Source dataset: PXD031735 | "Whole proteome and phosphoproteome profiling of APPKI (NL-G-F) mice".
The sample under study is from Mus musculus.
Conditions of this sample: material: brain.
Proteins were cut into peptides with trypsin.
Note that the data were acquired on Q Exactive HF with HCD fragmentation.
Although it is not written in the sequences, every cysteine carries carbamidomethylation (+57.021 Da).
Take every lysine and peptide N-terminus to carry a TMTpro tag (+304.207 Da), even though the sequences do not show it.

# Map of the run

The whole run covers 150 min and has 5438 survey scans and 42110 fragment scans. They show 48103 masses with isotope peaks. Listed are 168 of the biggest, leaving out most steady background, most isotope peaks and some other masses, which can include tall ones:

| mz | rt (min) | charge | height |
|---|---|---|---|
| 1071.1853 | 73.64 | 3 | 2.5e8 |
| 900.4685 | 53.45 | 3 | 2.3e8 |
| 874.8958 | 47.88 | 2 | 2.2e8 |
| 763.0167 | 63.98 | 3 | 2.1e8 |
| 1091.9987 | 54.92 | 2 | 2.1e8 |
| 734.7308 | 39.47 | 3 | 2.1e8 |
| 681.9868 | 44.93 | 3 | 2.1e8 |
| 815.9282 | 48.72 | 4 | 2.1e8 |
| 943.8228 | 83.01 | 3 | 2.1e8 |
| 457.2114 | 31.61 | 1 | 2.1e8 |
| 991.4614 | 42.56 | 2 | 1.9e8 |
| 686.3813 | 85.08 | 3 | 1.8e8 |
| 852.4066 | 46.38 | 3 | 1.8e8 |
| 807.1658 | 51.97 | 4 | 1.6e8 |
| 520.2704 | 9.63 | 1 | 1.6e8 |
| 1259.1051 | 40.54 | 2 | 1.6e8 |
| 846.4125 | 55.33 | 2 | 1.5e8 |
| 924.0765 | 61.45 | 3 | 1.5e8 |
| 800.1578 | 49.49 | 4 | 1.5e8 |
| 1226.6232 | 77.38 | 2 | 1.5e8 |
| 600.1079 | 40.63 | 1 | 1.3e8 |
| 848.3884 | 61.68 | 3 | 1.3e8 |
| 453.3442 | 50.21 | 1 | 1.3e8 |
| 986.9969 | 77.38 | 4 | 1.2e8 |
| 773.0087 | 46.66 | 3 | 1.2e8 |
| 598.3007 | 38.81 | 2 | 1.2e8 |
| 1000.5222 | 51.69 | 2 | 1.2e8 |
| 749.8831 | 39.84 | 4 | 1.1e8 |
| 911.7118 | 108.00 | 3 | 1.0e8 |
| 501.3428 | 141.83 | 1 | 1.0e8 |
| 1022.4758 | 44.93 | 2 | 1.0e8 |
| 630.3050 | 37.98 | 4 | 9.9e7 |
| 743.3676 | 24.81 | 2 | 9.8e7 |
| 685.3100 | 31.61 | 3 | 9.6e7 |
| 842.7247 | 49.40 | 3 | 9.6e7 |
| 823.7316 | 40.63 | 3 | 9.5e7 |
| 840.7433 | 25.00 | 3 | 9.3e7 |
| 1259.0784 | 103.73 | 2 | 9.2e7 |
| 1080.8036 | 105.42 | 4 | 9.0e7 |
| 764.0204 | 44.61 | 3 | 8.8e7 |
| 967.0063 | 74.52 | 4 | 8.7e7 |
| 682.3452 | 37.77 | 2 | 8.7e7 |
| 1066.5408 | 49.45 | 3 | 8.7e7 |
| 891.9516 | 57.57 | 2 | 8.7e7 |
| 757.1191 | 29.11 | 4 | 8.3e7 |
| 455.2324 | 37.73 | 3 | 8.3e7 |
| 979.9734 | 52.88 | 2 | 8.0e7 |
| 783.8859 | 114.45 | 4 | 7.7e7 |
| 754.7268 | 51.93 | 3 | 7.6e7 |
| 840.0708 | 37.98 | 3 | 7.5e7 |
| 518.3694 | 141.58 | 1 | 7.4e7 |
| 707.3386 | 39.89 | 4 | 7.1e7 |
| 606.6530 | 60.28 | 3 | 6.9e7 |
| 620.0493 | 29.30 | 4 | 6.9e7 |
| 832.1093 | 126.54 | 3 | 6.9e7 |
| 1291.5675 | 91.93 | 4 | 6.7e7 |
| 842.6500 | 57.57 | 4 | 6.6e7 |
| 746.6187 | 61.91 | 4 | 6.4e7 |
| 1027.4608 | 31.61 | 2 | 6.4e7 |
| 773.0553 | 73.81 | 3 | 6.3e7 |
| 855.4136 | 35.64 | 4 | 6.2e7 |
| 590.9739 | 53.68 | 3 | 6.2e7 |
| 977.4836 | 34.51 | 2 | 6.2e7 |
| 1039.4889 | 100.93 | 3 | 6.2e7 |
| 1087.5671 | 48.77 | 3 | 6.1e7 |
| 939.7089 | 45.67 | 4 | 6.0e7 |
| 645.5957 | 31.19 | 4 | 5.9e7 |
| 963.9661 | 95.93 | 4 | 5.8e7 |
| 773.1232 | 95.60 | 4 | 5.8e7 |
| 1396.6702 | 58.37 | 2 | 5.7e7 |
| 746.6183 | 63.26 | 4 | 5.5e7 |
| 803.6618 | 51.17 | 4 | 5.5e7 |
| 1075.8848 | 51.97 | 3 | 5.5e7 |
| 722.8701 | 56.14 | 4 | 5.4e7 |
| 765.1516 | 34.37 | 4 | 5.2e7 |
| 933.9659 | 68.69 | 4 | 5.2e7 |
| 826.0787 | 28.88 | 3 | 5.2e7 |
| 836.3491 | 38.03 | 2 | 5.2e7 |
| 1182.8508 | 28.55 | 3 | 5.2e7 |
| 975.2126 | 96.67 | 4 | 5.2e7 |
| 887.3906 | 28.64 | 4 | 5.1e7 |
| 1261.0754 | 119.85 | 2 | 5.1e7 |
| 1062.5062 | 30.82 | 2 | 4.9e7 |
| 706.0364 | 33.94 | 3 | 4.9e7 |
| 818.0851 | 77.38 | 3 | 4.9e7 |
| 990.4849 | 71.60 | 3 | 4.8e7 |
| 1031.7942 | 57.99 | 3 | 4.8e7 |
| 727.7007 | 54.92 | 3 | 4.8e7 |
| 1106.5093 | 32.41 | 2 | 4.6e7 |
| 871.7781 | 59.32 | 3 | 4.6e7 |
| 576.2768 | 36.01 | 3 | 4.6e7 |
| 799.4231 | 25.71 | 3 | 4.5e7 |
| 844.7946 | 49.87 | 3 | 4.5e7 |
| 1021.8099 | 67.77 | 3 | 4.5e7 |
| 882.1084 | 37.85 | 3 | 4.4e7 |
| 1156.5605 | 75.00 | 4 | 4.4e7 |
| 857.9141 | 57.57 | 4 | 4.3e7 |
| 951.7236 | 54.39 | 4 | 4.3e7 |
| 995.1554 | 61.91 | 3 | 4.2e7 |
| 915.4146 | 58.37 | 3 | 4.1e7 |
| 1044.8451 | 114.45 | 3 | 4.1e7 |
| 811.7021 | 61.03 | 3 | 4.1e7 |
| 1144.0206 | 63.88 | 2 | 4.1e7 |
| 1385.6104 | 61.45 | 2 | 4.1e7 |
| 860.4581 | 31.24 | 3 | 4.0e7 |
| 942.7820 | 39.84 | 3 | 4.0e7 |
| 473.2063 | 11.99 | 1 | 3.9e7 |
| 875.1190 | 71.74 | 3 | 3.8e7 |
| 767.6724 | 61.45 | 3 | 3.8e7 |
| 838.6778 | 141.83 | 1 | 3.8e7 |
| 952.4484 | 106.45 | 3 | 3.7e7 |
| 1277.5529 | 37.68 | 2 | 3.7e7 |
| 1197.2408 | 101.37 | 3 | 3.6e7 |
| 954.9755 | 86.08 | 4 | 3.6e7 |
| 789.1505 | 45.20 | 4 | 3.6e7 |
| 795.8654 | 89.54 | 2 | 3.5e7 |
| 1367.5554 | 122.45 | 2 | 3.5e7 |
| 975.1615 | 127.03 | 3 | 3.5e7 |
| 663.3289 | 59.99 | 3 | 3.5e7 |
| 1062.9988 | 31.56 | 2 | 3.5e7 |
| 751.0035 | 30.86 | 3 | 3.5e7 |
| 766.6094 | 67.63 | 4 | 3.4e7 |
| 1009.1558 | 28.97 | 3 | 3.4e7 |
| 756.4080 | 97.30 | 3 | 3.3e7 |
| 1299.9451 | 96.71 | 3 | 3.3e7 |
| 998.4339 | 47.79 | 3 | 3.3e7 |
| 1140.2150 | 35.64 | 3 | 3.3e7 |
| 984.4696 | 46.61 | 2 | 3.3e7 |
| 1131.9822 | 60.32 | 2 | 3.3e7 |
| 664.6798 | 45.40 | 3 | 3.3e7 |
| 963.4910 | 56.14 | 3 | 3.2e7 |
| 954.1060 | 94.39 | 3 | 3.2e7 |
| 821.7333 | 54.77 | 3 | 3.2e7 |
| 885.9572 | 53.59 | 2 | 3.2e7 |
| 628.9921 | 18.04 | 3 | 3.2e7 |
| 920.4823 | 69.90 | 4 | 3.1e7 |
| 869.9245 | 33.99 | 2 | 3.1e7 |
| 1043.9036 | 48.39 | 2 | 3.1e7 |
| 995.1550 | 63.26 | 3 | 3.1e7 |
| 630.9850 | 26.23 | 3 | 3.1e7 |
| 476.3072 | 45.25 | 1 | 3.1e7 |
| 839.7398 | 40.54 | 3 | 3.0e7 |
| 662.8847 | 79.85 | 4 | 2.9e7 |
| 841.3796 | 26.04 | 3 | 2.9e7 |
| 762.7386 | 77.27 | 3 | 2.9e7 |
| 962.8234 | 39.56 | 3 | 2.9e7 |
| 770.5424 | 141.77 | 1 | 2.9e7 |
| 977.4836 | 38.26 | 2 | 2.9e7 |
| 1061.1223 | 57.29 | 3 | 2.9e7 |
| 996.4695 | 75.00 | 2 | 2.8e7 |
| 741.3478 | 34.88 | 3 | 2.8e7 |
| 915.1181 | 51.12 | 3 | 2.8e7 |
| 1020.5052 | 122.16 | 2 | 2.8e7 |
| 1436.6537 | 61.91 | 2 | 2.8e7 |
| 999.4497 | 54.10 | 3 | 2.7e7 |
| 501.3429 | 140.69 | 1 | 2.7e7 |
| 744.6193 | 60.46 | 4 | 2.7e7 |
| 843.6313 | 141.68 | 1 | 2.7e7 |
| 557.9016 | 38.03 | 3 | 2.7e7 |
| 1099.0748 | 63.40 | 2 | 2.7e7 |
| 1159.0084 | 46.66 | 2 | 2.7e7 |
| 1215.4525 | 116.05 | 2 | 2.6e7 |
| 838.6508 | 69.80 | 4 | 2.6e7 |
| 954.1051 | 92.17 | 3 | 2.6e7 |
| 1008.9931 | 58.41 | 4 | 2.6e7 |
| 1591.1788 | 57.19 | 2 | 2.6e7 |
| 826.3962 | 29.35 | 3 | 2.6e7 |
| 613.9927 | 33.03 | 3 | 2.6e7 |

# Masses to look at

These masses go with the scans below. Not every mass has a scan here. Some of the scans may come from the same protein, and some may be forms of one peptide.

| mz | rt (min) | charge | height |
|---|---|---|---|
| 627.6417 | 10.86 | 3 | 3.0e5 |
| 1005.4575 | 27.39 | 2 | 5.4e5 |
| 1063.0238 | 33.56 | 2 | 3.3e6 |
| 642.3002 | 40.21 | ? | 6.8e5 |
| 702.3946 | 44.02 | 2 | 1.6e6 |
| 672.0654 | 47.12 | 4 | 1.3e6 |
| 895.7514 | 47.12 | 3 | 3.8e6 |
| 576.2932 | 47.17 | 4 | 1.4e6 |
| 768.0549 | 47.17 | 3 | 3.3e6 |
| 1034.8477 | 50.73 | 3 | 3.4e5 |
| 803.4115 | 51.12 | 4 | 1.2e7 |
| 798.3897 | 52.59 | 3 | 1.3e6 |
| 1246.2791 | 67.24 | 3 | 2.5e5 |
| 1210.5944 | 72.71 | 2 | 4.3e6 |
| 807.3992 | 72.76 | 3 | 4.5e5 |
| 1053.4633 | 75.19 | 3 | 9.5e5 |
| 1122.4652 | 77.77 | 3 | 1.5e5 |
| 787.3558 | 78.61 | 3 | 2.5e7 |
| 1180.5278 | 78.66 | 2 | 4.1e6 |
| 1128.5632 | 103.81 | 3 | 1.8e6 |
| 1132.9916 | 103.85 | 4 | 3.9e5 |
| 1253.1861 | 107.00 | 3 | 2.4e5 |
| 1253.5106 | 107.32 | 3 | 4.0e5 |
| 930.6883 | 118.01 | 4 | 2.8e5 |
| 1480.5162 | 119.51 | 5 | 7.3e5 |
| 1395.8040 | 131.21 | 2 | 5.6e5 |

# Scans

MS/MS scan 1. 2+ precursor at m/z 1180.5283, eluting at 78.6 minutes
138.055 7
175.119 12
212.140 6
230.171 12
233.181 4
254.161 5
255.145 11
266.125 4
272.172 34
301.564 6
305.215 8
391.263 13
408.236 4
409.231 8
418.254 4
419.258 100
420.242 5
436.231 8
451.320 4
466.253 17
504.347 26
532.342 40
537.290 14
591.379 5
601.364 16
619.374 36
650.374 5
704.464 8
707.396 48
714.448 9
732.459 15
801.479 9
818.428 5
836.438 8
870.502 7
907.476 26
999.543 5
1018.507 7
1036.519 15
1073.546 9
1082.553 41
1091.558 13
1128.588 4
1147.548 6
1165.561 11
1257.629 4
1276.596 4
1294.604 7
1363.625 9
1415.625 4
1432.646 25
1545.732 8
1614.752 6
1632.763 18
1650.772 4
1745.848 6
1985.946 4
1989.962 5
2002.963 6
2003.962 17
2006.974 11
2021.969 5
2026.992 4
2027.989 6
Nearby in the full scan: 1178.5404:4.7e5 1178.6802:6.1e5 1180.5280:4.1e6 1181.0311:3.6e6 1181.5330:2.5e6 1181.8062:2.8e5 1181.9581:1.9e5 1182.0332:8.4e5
Peak annotations: y1 175.119; y2-H2O 254.161; y2-NH3 255.145; internal AGH 266.125; y2 272.172; intact tag 305.215; a1 391.263; y3 409.231; b1 419.258; y4 466.253; a2 504.347; b2 532.342; y5 537.290; a3 591.379; b3-H2O 601.364; b3 619.374; y6 650.374; a4 704.464; y7 707.396; b4-H2O 714.448; b4 732.459; b5-H3PO4 801.479; y8-H2O 818.428; y8 836.438; y9 907.476; y10-H2O 1018.507; y10 1036.519; y11-H2O 1147.548; y11 1165.561; y12-H2O 1276.596; y12 1294.604; y13-H3PO4 1363.625
Best hit: NISLS(ph)S(ph)EEEAEGLAGHPR (prob. 99%)

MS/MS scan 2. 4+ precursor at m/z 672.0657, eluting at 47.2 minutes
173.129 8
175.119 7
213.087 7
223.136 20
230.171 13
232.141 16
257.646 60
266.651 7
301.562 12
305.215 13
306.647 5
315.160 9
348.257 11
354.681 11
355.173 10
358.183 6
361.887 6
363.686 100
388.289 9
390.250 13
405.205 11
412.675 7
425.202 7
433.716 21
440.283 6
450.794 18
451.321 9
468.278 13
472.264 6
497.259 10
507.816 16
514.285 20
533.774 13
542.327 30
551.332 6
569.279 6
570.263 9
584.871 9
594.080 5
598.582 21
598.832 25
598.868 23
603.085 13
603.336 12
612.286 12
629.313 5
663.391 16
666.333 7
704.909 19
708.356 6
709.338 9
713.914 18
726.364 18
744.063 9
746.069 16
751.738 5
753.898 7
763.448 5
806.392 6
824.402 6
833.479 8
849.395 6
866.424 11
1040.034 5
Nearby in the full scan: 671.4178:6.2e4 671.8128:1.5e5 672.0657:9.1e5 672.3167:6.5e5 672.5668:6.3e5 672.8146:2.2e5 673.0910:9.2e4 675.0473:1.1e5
Peak annotations: y1 175.119; internal PD 213.087; y4 2+ 223.136; y2 232.141; y5-H3PO4 2+ 257.646; intact tag 305.215; y6-H3PO4 2+ 315.160; y7-H3PO4 2+ 363.686; y7 2+ 412.675; a1 440.283; b2 2+ 450.794; b1 468.278; b3 2+ 507.816; y5-H3PO4 514.285; b4-H3PO4 2+ 542.327; b5-H3PO4 2+ 598.868; y6-H3PO4 629.313; b6-H3PO4 2+ 663.391; b7-H3PO4 2+ 713.914; y7-H3PO4 726.364; b7-H2O 2+ 753.898; b8-H3PO4 2+ 763.448
Best hit: YKNS(ph)LETVGT(ph)PDS(ph)GRGR (prob. 85%); alternatively YKNSLET(ph)VGT(ph)PDS(ph)GRGR (prob. 5%); alternatively YKNS(ph)LET(ph)VGTPDS(ph)GRGR (prob. 5%)
The peaks do not settle the modification site.

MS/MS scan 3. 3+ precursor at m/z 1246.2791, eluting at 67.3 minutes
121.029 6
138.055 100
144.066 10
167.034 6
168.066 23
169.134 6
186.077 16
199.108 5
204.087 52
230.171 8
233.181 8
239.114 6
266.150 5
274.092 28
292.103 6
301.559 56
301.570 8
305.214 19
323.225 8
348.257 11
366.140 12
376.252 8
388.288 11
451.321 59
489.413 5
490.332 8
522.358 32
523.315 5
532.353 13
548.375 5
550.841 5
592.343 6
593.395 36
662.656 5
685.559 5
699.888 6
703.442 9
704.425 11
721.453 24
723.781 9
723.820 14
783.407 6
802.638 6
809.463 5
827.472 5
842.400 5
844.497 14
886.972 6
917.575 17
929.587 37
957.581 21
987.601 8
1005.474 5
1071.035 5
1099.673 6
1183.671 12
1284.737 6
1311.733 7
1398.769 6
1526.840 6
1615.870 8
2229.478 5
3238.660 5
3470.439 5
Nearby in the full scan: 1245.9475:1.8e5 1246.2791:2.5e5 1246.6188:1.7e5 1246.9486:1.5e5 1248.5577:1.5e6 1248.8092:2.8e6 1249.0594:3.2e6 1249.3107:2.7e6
Peak annotations: intact tag 305.214; a1 348.257; b1 376.252; y1 451.321; y2 522.358; b2 532.353; b8 2+ 592.343; y3 593.395; b10 2+ 699.888; y4-H2O 703.442; y4-NH3 704.425; y4 721.453; b5-NH3 827.472; b5 844.497; y6 917.575; a6 929.587; b6 957.581; b18-NH3 2+ 1071.035; y8-H3PO4 1099.673; b8 1183.671; b9 1311.733; b10 1398.769
Best hit: ARPSQLPEQSSSAQQNGSVS(ph)DIS(ph)PVQAAK isolated at M+1 (prob. 40%); alternatively ARPSQLPEQSSSAQQNGS(ph)VSDIS(ph)PVQAAK isolated at M+1 (prob. 20%); alternatively ARPSQLPEQSSS(ph)AQQNGSVSDIS(ph)PVQAAK isolated at M+1 (prob. 15%); alternatively ARPSQLPEQSS(ph)SAQQNGSVSDIS(ph)PVQAAK isolated at M+1 (prob. 10%)
The peaks do not settle the modification site.

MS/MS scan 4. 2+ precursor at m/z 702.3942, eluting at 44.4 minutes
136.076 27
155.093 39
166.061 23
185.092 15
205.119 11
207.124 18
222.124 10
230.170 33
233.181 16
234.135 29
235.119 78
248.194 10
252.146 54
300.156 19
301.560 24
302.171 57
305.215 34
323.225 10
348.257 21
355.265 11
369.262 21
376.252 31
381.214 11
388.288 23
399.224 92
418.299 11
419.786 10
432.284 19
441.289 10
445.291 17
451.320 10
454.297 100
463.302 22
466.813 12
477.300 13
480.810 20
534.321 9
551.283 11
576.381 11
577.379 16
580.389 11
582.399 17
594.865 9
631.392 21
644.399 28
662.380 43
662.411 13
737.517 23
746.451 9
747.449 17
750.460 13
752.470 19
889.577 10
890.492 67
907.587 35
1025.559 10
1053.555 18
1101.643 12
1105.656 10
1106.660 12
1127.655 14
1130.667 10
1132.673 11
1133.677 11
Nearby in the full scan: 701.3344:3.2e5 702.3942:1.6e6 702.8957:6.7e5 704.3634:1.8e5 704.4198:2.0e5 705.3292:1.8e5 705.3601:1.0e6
Peak annotations: y2 205.119; y3 302.171; intact tag 305.215; y4-H2O 381.214; y4 399.224; b6-H3PO4 2+ 594.865; b1 737.517; b3-H3PO4 907.587
Best hit: KTS(ph)PPSV (prob. 98%)

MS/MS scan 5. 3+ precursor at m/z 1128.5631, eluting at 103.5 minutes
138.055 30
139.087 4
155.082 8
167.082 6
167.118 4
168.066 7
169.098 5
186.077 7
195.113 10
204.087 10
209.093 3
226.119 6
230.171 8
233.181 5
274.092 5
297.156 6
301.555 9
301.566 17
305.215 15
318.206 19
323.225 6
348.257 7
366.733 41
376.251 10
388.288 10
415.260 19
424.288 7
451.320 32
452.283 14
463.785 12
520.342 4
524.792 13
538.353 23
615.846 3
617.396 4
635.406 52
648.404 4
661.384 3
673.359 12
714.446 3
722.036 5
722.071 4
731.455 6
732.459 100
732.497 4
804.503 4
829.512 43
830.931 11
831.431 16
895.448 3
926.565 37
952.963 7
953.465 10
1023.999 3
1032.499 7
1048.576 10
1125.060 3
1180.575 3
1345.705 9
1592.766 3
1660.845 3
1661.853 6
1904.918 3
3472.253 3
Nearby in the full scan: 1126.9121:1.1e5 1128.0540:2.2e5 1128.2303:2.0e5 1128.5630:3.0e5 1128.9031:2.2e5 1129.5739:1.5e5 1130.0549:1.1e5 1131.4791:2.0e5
Peak annotations: internal GP 155.082; internal PP-CO 167.118; internal PA 169.098; internal PP 195.113; internal QP 226.119; internal PAQ 297.156; intact tag 305.215; y3 2+ 318.206; y4 2+ 366.733; y5 2+ 415.260; a1 424.288; y1 451.320; b1 452.283; y6 2+ 463.785; y2-H2O 520.342; b6 2+ 524.792; y2 538.353; b8-H3PO4 2+ 615.846; y3-H2O 617.396; y3 635.406; b3 648.404; b9-H3PO4 2+ 673.359; y4-H2O 714.446; y4 732.459; b4 804.503; y5 829.512; b12-H3PO4 2+ 830.931; b12-H3PO4 2+ isotope 831.431; b13-H3PO4 2+ 895.448; y6 926.565; b14-H3PO4 2+ 952.963; b14-H3PO4 2+ isotope 953.465; b6 1048.576; b9-H3PO4 1345.705; b12-H3PO4 1660.845; b12-H3PO4 isotope 1661.853; b14-H3PO4 1904.918
Best hit: FPVREDLS(ph)DVTDEDTGPAQPPPPSK isolated at M+1 (prob. 99%)

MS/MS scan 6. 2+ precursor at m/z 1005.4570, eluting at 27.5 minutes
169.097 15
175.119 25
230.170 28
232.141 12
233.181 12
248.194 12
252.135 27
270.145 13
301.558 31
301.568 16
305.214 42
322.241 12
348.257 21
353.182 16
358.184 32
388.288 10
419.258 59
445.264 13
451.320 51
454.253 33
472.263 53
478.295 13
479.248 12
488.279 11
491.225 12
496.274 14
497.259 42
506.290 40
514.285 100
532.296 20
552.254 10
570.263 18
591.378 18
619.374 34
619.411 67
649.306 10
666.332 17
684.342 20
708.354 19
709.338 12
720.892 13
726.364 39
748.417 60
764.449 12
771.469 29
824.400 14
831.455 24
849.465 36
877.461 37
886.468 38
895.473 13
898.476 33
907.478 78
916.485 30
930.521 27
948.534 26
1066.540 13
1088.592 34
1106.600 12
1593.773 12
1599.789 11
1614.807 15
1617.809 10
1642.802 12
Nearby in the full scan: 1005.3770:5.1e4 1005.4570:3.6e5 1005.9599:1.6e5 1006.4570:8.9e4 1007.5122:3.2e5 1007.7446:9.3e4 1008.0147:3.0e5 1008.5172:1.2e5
Peak annotations: y1 175.119; y2 232.141; intact tag 305.214; b1 419.258; y4 445.264; a2 478.295; b2-H2O 488.279; b2 506.290; y5-H3PO4 514.285; a3 591.378; b3 619.374; y7-H3PO4 726.364; b4 748.417; b5-H2O 831.455; b5 849.465; b6-H2O 930.521; b6 948.534; b8-H3PO4 1088.592
Best hit: NSLETVGT(ph)PDS(ph)GRGR (prob. 99%)

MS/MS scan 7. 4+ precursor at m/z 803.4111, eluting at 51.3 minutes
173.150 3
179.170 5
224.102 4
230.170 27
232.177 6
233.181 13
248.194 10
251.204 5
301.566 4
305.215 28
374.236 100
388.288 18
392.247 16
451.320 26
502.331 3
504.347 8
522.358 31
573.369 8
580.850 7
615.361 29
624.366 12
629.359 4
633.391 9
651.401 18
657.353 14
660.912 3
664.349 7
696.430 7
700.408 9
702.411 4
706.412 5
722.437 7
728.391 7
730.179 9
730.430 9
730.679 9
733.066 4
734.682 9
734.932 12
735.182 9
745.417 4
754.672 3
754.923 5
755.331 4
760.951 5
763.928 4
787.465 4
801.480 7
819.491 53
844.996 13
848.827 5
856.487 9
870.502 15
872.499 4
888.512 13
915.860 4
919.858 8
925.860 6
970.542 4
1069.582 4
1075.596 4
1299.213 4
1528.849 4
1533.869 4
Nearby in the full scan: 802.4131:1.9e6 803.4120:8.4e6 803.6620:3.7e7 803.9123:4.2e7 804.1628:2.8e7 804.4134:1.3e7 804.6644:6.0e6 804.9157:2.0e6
Peak annotations: no assignments
Best hit: unassigned

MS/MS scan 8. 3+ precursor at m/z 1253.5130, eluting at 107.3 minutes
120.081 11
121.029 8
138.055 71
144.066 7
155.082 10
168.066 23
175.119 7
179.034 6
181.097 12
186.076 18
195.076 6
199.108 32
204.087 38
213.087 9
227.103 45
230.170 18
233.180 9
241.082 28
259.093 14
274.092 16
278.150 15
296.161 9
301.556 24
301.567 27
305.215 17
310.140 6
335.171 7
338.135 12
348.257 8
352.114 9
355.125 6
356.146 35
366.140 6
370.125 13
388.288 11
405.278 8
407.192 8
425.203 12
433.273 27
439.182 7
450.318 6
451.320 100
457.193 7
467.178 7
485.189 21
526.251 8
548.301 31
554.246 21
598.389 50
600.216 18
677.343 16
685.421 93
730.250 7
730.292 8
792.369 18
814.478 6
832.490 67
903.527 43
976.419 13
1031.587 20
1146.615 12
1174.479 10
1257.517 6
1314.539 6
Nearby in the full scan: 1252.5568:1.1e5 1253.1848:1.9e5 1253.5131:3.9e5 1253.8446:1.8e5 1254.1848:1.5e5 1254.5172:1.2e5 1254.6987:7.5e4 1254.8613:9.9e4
Peak annotations: imm(F) 120.081; internal GP 155.082; internal PT-H2O 181.097; internal PT 199.108; internal EP 227.103; internal EE-H2O 241.082; internal EE 259.093; internal PPT-H2O 278.150; internal PPT 296.161; intact tag 305.215; internal EEP-H2O 338.135; internal EEP 356.146; a1 405.278; internal PPTE 425.203; b1 433.273; y1 451.320; internal PTEE 457.193; internal EEPE 485.189; b2 548.301; internal PPTEE 554.246; y2 598.389; internal PEEED 600.216; b3 677.343; y3 685.421; b4 792.369; y4-H2O 814.478; y4 832.490; y5 903.527; b6-H3PO4 976.419; y7 1031.587; y8 1146.615
Best hit: QDEDS(ph)DS(ph)EM(ox)GPPTEEPEEEDGAAFSFK isolated at M+1 (prob. 70%); alternatively QDEDS(ph)DSEM(ox)GPPT(ph)EEPEEEDGAAFSFK isolated at M+1 (prob. 15%)
The peaks do not settle the modification site.

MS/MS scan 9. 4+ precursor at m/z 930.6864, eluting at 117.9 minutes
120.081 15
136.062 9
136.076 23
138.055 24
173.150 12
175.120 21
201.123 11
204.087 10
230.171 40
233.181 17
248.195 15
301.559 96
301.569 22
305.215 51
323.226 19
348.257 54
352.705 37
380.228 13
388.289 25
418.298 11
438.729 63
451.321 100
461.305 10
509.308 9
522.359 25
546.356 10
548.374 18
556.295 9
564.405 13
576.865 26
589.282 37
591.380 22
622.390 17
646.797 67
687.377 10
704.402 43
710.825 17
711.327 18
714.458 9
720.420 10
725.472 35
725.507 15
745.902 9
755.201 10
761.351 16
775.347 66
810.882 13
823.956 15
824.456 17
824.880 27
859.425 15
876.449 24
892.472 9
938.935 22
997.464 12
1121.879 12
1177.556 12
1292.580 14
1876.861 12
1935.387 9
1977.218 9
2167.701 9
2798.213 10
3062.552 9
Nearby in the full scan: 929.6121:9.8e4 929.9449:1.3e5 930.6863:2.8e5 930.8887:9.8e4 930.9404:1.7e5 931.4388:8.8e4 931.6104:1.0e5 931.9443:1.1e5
Peak annotations: imm(F) 120.081; imm(Y) 136.076; intact tag 305.215; b4 2+ 352.705; b6 2+ 438.729; y1 451.321; y2 522.359; y5-H3PO4 2+ 576.865; b8 2+ 589.282; y3-H3PO4 591.380; b9 2+ 646.797; b4-NH3 687.377; b4 704.402; b10 2+ 710.825; b10 2+ isotope 711.327; y4-H3PO4 720.420; b11 2+ 775.347; b12 2+ 824.880; b6-NH3 859.425; b6 876.449; b14 2+ 938.935; b8 1177.556; b9 1292.580; b14 1876.861
Best hit: GRADGDWDDQEVLDYFS(ph)DKES(ph)AK isolated at M+1 (prob. 50%); alternatively GRADGDWDDQEVLDY(ph)FSDKES(ph)AK isolated at M+1 (prob. 45%)
The peaks do not settle the modification site.

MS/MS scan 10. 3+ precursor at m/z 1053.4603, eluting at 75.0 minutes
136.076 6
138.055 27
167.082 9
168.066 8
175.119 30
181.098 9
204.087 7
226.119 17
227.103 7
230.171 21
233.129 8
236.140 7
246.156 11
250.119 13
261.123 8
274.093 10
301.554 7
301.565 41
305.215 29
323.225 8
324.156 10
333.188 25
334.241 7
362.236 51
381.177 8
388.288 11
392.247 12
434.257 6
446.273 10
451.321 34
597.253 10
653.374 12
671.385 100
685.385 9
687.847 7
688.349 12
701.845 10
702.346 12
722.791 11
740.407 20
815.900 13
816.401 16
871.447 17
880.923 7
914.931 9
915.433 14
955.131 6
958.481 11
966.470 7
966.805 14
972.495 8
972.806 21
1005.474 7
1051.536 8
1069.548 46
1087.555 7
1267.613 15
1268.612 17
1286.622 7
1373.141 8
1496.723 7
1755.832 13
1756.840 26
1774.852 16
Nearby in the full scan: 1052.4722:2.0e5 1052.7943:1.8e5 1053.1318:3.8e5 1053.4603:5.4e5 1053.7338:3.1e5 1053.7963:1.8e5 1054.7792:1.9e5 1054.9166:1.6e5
Peak annotations: imm(Y) 136.076; y1 175.119; y2 246.156; intact tag 305.215; internal PPE 324.156; y3 333.188; a1 334.241; b1 362.236; internal PPEG 381.177; y4 446.273; internal PPEGSE 597.253; y6-H2O 653.374; y6 671.385; b4 685.385; y7-H3PO4 740.407; y8-H3PO4 871.447; b7 958.481; y9-H3PO4 972.495; y10-H3PO4 1069.548
Best hit: GPPEGSETM(ox)PYIDES(ph)PTMS(ph)PQLSAR isolated at M+1 (prob. 75%); alternatively GPPEGSET(ph)M(ox)PYIDESPTMS(ph)PQLSAR isolated at M+1 (prob. 10%); alternatively GPPEGSETM(ox)PY(ph)IDESPTMS(ph)PQLSAR isolated at M+1 (prob. 5%)
The peaks do not settle the modification site.

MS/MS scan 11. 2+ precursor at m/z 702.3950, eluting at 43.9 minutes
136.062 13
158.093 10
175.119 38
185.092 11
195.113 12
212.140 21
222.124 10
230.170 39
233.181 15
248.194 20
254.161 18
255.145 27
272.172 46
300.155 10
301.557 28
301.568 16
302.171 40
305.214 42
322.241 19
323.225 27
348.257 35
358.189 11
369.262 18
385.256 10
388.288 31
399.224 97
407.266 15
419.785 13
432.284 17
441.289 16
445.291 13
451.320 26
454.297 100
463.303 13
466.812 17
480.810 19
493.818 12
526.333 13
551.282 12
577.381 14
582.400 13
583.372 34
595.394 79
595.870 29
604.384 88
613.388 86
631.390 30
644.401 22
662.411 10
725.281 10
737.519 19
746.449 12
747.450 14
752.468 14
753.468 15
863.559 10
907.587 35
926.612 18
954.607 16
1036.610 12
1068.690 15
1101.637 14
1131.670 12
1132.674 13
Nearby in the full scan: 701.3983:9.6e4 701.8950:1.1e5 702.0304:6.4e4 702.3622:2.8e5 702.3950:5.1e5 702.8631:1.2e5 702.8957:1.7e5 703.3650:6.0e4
Same precursor as scan 4. The peaks in common include that scan's b1, y3 and y4.
Peak annotations: y3 302.171; intact tag 305.214; y4 399.224; b1 737.519; b3-H3PO4 907.587
Best hit: KTS(ph)PPSV (prob. 90%)

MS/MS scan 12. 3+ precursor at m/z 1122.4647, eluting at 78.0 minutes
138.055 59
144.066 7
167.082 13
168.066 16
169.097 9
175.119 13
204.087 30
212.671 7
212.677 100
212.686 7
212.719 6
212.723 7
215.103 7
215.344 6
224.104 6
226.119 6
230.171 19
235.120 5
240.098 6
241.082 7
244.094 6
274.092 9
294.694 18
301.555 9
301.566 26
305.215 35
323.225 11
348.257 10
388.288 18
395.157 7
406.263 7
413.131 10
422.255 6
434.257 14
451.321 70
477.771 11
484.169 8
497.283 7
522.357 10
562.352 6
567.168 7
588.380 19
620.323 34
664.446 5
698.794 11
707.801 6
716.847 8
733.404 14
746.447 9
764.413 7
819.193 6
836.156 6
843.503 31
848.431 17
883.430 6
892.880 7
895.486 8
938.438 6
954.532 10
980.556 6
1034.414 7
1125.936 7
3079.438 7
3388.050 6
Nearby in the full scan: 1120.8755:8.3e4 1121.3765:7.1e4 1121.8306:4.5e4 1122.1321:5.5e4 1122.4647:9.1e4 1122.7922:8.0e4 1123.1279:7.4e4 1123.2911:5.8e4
Peak annotations: y2 2+ 294.694; intact tag 305.215; a1 406.263; y5 2+ 422.255; b1 434.257; y1 451.321; y6-NH3 2+ 477.771; y2 588.380; b3 620.323; b4 733.404; y4 746.447; y5 843.503; b5 848.431; y6-NH3 954.532
Best hit: EADIDS(ph)S(ph)DES(ph)DVEEDVDQPSAHK (prob. 80%)

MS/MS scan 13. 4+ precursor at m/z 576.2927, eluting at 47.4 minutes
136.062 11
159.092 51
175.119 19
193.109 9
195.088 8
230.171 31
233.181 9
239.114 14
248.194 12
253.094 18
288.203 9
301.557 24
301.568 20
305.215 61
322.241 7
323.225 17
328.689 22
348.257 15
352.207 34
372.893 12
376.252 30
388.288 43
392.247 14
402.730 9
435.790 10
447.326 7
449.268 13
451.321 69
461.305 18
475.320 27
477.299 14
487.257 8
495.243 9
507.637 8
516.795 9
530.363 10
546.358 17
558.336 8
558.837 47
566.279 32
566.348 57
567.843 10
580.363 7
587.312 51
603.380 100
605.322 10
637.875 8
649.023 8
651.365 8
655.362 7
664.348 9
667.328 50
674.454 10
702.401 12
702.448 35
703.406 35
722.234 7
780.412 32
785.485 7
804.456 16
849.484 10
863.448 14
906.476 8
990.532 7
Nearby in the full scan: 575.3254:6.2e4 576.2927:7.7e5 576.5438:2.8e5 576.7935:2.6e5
Peak annotations: imm(W) 159.092; intact tag 305.215; y3 2+ 352.207; b1 392.247; y4 2+ 402.730; b2 449.268; y1 451.321; y5-NH3 2+ 487.257; y2 566.348; y3 703.406; y4 804.456; y5 990.532
Best hit: SGS(ph)S(ph)PKWTHDK (prob. 98%)

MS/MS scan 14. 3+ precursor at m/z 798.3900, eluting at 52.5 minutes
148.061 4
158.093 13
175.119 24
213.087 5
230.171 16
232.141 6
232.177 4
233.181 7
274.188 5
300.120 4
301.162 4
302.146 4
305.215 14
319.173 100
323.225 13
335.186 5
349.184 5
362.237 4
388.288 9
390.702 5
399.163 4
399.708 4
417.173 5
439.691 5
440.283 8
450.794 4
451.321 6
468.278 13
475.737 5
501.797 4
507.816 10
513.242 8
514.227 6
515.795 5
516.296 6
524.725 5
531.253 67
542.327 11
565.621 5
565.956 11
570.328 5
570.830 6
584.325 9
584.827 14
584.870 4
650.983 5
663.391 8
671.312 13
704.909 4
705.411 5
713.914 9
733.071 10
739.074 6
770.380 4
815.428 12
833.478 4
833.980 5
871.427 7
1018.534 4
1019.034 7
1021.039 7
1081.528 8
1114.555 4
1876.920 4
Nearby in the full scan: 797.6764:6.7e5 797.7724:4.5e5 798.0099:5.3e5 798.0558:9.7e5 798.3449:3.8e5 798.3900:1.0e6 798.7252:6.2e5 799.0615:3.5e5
Peak annotations: y1-NH3 158.093; y1 175.119; internal PD 213.087; y2 232.141; internal PDS 300.120; y3-H2O 301.162; y3-NH3 302.146; intact tag 305.215; y3 319.173; y4-NH3 417.173; a1 440.283; b2 2+ 450.794; b1 468.278; b3 2+ 507.816; y5-H2O 513.242; y5-NH3 514.227; y5 531.253; b4-H3PO4 2+ 542.327; b6-H3PO4 2+ 663.391; y7-H3PO4 671.312; b7-H3PO4 2+ 713.914; y8-H3PO4 770.380; y9-H3PO4 871.427
Best hit: YKNS(ph)LETVGT(ph)PDSGR isolated at M+1 (prob. 99%)

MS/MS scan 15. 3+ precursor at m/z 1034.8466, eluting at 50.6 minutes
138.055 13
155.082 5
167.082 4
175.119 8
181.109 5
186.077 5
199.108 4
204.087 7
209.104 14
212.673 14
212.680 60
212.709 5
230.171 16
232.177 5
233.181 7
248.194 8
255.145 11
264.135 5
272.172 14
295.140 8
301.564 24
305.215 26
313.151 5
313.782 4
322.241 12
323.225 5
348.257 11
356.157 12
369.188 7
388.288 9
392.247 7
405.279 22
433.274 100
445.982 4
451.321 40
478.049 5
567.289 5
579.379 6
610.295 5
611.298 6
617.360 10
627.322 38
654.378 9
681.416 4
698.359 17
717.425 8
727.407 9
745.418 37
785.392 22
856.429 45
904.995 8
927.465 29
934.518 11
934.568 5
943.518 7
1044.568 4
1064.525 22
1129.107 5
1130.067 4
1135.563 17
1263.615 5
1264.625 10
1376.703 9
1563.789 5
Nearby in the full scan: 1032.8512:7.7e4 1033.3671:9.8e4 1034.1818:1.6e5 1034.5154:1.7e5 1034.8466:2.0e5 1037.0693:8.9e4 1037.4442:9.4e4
Peak annotations: internal PG 155.082; y1 175.119; internal AH-CO 181.109; internal PT 199.108; internal AH 209.104; y2-NH3 255.145; y2 272.172; internal PSQ-H2O 295.140; intact tag 305.215; internal PSQ 313.151; internal PGSN 356.157; y3-NH3 369.188; a1 405.279; b1 433.274; y6-NH3 610.295; y6-NH3 isotope 611.298; b3 617.360; y6 627.322; y7 698.359; a4 717.425; b4-H2O 727.407; b4 745.418; y8 785.392; y9 856.429; y10 927.465; b6 943.518; b7 1044.568; y11 1064.525; y12 1135.563; y13 1263.615; y13 isotope 1264.625; y14 1376.703
Best hit: QPSQPTTS(ph)QSLGQLQAHAASAPGSNPR isolated at M+2 (prob. 65%); alternatively QPSQPTTSQS(ph)LGQLQAHAASAPGSNPR isolated at M+2 (prob. 25%); alternatively QPSQPTT(ph)SQSLGQLQAHAASAPGSNPR isolated at M+2 (prob. 5%)
The peaks do not settle the modification site.

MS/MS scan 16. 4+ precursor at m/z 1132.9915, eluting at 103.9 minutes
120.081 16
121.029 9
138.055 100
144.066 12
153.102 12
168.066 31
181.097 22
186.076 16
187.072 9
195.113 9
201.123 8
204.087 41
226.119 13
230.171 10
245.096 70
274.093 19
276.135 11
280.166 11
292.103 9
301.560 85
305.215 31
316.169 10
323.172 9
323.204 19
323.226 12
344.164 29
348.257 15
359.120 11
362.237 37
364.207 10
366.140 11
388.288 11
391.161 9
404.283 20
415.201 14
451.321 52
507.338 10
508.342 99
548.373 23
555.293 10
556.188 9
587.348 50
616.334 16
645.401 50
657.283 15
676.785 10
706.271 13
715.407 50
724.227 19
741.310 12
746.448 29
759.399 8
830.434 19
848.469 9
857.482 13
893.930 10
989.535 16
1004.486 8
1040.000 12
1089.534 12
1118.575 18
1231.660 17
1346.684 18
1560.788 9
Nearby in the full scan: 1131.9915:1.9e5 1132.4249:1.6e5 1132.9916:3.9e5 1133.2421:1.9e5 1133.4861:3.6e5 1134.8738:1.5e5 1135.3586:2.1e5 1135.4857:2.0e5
Peak annotations: imm(F) 120.081; internal GE 187.072; internal PQ 226.119; internal PM(ox) 245.096; internal FQ 276.135; intact tag 305.215; y3 2+ 323.204; internal PM(ox)V 344.164; internal QDD 359.120; b1 362.237; internal FQD 391.161; internal PM(ox)VA 415.201; y1 451.321; y2 508.342; b3 587.348; y8 2+ 616.334; y3 645.401; b4 715.407; y4 746.448; b5 830.434; y5-NH3 857.482; y13-NH3 2+ 893.930; y6 989.535; y15 2+ 1004.486; y16 2+ 1040.000; y17 2+ 1089.534; y7 1118.575; y8 1231.660; y9 1346.684; y11 1560.788
Best hit: GPQQDS(ph)DS(ph)DDGEALGGNPM(ox)VAGFQDDVDIEDQTHGK (prob. 90%)

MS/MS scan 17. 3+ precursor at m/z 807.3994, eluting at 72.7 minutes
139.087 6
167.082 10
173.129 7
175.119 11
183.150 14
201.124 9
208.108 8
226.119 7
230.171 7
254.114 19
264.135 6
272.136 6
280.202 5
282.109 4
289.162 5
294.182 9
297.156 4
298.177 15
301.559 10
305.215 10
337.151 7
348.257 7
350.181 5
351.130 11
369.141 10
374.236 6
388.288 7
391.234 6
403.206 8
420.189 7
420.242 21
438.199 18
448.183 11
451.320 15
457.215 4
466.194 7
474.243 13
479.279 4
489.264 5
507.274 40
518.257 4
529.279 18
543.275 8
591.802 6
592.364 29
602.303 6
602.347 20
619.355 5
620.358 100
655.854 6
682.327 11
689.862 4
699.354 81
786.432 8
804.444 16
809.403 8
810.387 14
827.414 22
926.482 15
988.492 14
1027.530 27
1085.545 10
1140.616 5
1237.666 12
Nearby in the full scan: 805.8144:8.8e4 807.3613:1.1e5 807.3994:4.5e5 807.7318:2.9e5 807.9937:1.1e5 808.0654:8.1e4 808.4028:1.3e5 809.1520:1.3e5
Peak annotations: internal SL-CO 173.129; y1 175.119; internal SL 201.124; internal QP 226.119; y2-NH3 272.136; y2 289.162; internal PQA 297.156; internal SLP 298.177; intact tag 305.215; y6 2+ 350.181; y3 403.206; b1 420.242; y4-NH3 457.215; y4 474.243; a2 479.279; b2-H2O 489.264; b2 507.274; a3 592.364; y5 602.303; b3-H2O 602.347; b3 620.358; y6-NH3 682.327; y6 699.354; b5-H2O 786.432; b5 804.444; y7-NH3 810.387; y7 827.414; y8 926.482; b7-H3PO4 988.492; y9 1027.530; b8-H3PO4 1085.545; y10 1140.616; y11 1237.666
Best hit: DSLPSDS(ph)PPITVQPQANNR (prob. 98%)

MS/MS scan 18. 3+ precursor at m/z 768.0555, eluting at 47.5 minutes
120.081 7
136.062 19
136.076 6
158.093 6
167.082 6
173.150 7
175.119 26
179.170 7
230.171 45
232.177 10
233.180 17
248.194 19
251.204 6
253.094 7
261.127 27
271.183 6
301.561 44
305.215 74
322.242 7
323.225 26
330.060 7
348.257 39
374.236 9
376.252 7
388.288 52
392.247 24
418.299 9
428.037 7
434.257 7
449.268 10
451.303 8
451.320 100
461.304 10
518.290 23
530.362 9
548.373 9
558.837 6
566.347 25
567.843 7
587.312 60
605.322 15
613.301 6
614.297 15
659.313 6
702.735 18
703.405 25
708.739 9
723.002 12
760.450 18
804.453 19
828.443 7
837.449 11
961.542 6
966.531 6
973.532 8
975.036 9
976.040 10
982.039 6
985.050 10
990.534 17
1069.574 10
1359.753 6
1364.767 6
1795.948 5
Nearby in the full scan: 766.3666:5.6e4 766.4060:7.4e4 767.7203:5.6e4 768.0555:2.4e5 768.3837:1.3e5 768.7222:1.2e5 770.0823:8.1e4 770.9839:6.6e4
The same neutral mass as scan 13, at another charge and at about the same time. Shared peaks include that scan's b1, b2, y1, y2, y3, y4 and y5.
Peak annotations: intact tag 305.215; b1 392.247; b2 449.268; y1 451.320; b3-H3PO4 518.290; y2 566.347; y3 703.405; y7 2+ 760.450; y4 804.453; y5 990.534; internal PKWTHD 1069.574
Best hit: SGS(ph)S(ph)PKWTHDK (prob. 99%)

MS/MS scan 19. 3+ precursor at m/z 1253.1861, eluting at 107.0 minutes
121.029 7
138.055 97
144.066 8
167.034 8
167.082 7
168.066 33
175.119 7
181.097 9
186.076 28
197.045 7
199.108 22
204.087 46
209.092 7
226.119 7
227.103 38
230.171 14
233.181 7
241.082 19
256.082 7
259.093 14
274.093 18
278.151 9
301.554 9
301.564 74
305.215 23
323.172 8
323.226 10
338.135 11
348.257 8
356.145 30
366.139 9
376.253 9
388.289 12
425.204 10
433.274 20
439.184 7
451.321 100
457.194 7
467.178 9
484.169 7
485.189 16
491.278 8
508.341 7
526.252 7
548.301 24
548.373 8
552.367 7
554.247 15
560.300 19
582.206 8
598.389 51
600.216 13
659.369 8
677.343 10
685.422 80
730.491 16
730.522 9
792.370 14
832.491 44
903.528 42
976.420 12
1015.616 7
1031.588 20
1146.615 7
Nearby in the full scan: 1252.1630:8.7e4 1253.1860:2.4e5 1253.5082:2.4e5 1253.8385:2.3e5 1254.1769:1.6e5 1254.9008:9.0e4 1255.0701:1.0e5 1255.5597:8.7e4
Peak annotations: intact tag 305.215; internal EEP-H2O 338.135; internal EEP 356.145; internal PPTE 425.204; b1 433.274; y1 451.321; internal PTEE 457.194; internal EEPE 485.189; b2 548.301; internal PPTEE 554.247; y2 598.389; internal PEEED 600.216; b3 677.343; y3 685.422; b4 792.370; y4 832.491; y5 903.528; b6-H3PO4 976.420; y7 1031.588; y8 1146.615
Best hit: QDEDS(ph)DS(ph)EM(ox)GPPTEEPEEEDGAAFSFK (prob. 75%); alternatively QDEDS(ph)DSEM(ox)GPPT(ph)EEPEEEDGAAFSFK (prob. 10%)
The peaks do not settle the modification site.

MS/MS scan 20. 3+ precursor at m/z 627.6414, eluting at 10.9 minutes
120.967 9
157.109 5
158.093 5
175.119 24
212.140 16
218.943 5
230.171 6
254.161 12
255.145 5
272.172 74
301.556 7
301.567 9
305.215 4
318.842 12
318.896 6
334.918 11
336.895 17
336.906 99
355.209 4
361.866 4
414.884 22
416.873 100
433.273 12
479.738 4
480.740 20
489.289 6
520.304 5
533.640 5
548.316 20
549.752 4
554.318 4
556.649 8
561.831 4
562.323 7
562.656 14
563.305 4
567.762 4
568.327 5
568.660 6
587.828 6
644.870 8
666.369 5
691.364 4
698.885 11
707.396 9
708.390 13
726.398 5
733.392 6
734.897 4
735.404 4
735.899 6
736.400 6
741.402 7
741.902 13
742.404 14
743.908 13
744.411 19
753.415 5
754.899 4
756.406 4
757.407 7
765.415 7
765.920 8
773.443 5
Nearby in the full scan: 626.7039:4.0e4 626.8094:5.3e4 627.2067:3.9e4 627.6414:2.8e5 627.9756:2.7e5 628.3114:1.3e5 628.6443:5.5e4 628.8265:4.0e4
Peak annotations: y1-H2O 157.109; y1-NH3 158.093; y1 175.119; y2-H2O 254.161; y2-NH3 255.145; y2 272.172; intact tag 305.215; y3-H3PO4 355.209; b1 433.273; b6 2+ 489.289; b2 520.304; b8-H3PO4 2+ 587.828; b4-NH3 691.364; b4 708.390
Best hit: QSTSLRQS(ph)RT(ph)PR (prob. 70%); alternatively QST(ph)SLRQSRT(ph)PR (prob. 15%); alternatively QSTS(ph)LRQSRT(ph)PR (prob. 15%)
The peaks do not settle the modification site.

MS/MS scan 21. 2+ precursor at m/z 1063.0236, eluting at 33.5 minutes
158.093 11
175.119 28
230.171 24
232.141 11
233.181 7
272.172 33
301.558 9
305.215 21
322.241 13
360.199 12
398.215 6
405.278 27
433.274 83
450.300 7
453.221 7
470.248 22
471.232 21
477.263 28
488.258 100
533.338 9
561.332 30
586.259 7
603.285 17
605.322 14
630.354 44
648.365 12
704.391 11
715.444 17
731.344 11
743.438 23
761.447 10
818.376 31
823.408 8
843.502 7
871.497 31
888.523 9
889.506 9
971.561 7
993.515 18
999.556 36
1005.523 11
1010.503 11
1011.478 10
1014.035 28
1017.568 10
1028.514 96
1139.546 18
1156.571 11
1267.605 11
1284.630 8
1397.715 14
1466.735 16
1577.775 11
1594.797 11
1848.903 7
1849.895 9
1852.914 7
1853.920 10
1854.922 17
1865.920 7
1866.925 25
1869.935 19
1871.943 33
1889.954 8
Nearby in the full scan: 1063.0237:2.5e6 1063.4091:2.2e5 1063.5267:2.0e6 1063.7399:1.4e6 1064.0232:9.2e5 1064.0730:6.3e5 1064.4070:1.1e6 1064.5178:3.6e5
Peak annotations: y1-NH3 158.093; y1 175.119; y2 232.141; intact tag 305.215; y3 360.199; a1 405.278; b1 433.274; y4-H2O 470.248; y4-NH3 471.232; y4 488.258; a2 533.338; b2 561.332; y5-NH3 586.259; y5 603.285; b3-H2O 630.354; b3 648.365; y6 731.344; b4-H2O 743.438; b4 761.447; b5-H2O 871.497; b5 889.506; b6-H2O 999.556; y9-H3PO4 1010.503; precursor-H3PO4 2+ 1014.035; b6 1017.568; y13-H3PO4 1466.735; y14-H3PO4 1594.797
Best hit: QQSLQQPLS(ph)QN(deam)QQGR (prob. 90%)

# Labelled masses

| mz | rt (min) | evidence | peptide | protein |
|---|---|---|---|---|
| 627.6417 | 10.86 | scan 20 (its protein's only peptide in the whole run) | QSTSLRQS(ph)RT(ph)PR (site uncertain) | Srsf12 (rests on one peptide) |
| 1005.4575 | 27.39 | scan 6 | NSLETVGT(ph)PDS(ph)GRGR | Syt7 (or a close relative) |
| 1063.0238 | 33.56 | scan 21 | QQSLQQPLS(ph)QN(deam)QQGR | Syt7 (or a close relative) |
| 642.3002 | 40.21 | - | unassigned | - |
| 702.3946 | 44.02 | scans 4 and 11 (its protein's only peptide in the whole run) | KTS(ph)PPSV | Npepps (rests on one peptide) |
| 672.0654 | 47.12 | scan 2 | YKNS(ph)LETVGT(ph)PDS(ph)GRGR (site uncertain) | Syt7 (or a close relative) |
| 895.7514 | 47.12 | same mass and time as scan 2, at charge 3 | YKNS(ph)LETVGT(ph)PDS(ph)GRGR (site uncertain) | Syt7 (or a close relative) |
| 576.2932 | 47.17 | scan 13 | SGS(ph)S(ph)PKWTHDK | Bclaf1 |
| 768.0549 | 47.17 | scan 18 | SGS(ph)S(ph)PKWTHDK | Bclaf1 |
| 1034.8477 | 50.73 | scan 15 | QPSQPTTS(ph)QSLGQLQAHAASAPGSNPR isolated at M+2 (site uncertain) | Syt7 (or a close relative) |
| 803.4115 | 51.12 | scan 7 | unassigned | - |
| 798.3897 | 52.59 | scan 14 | YKNS(ph)LETVGT(ph)PDSGR isolated at M+1 | Syt7 (or a close relative) |
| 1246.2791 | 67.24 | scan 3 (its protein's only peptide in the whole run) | ARPSQLPEQSSSAQQNGSVS(ph)DIS(ph)PVQAAK isolated at M+1 (site uncertain) | Kif2a (rests on one peptide) |
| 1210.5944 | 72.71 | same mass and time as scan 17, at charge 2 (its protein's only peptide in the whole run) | DSLPSDS(ph)PPITVQPQANNR | Avl9 (rests on one peptide) |
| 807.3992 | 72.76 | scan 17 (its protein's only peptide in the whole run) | DSLPSDS(ph)PPITVQPQANNR | Avl9 (rests on one peptide) |
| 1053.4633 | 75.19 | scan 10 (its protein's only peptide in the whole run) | GPPEGSETM(ox)PYIDES(ph)PTMS(ph)PQLSAR isolated at M+1 (site uncertain) | Abr (rests on one peptide) |
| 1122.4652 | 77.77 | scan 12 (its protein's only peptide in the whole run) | EADIDS(ph)S(ph)DES(ph)DVEEDVDQPSAHK (uncertain) | Cpsf2, if the peptide is right (rests on one peptide) |
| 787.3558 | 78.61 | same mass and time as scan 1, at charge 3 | NISLS(ph)S(ph)EEEAEGLAGHPR | Rabl6 |
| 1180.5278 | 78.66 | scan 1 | NISLS(ph)S(ph)EEEAEGLAGHPR | Rabl6 |
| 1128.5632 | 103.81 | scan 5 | FPVREDLS(ph)DVTDEDTGPAQPPPPSK isolated at M+1 | Rabl6 |
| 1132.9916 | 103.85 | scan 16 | GPQQDS(ph)DS(ph)DDGEALGGNPM(ox)VAGFQDDVDIEDQTHGK | Rabl6 |
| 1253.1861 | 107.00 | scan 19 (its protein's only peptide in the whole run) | QDEDS(ph)DS(ph)EM(ox)GPPTEEPEEEDGAAFSFK (site uncertain) | Mxra7 (rests on one peptide) |
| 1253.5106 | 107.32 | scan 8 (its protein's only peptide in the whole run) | QDEDS(ph)DS(ph)EM(ox)GPPTEEPEEEDGAAFSFK isolated at M+1 (site uncertain) | Mxra7 (rests on one peptide) |
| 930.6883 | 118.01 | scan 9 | GRADGDWDDQEVLDYFS(ph)DKES(ph)AK isolated at M+1 (site uncertain) | Bclaf1 |
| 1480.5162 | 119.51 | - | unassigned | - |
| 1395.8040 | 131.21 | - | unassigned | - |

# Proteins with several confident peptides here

- Scans 1, 5 and 16: 3 peptides of Rab-like protein 6 (Rabl6, Q5U3K5). These scans cover residues 431-466, 478-495 and 587-611 of its 725 residues.
- Scans 2, 6, 14, 15 and 21: 5 peptides of Isoform 4 of Synaptotagmin-7 (Syt7, Q9R0N7-4). These scans cover residues 49-65 and 105-146 of its 567 residues. Each could also come from a close relative.
- Scans 9, 13 and 18: 2 peptides of Bcl-2-associated transcription factor 1 (Bclaf1, Q8K019). These scans cover residues 367-389 and 880-890 of its 919 residues.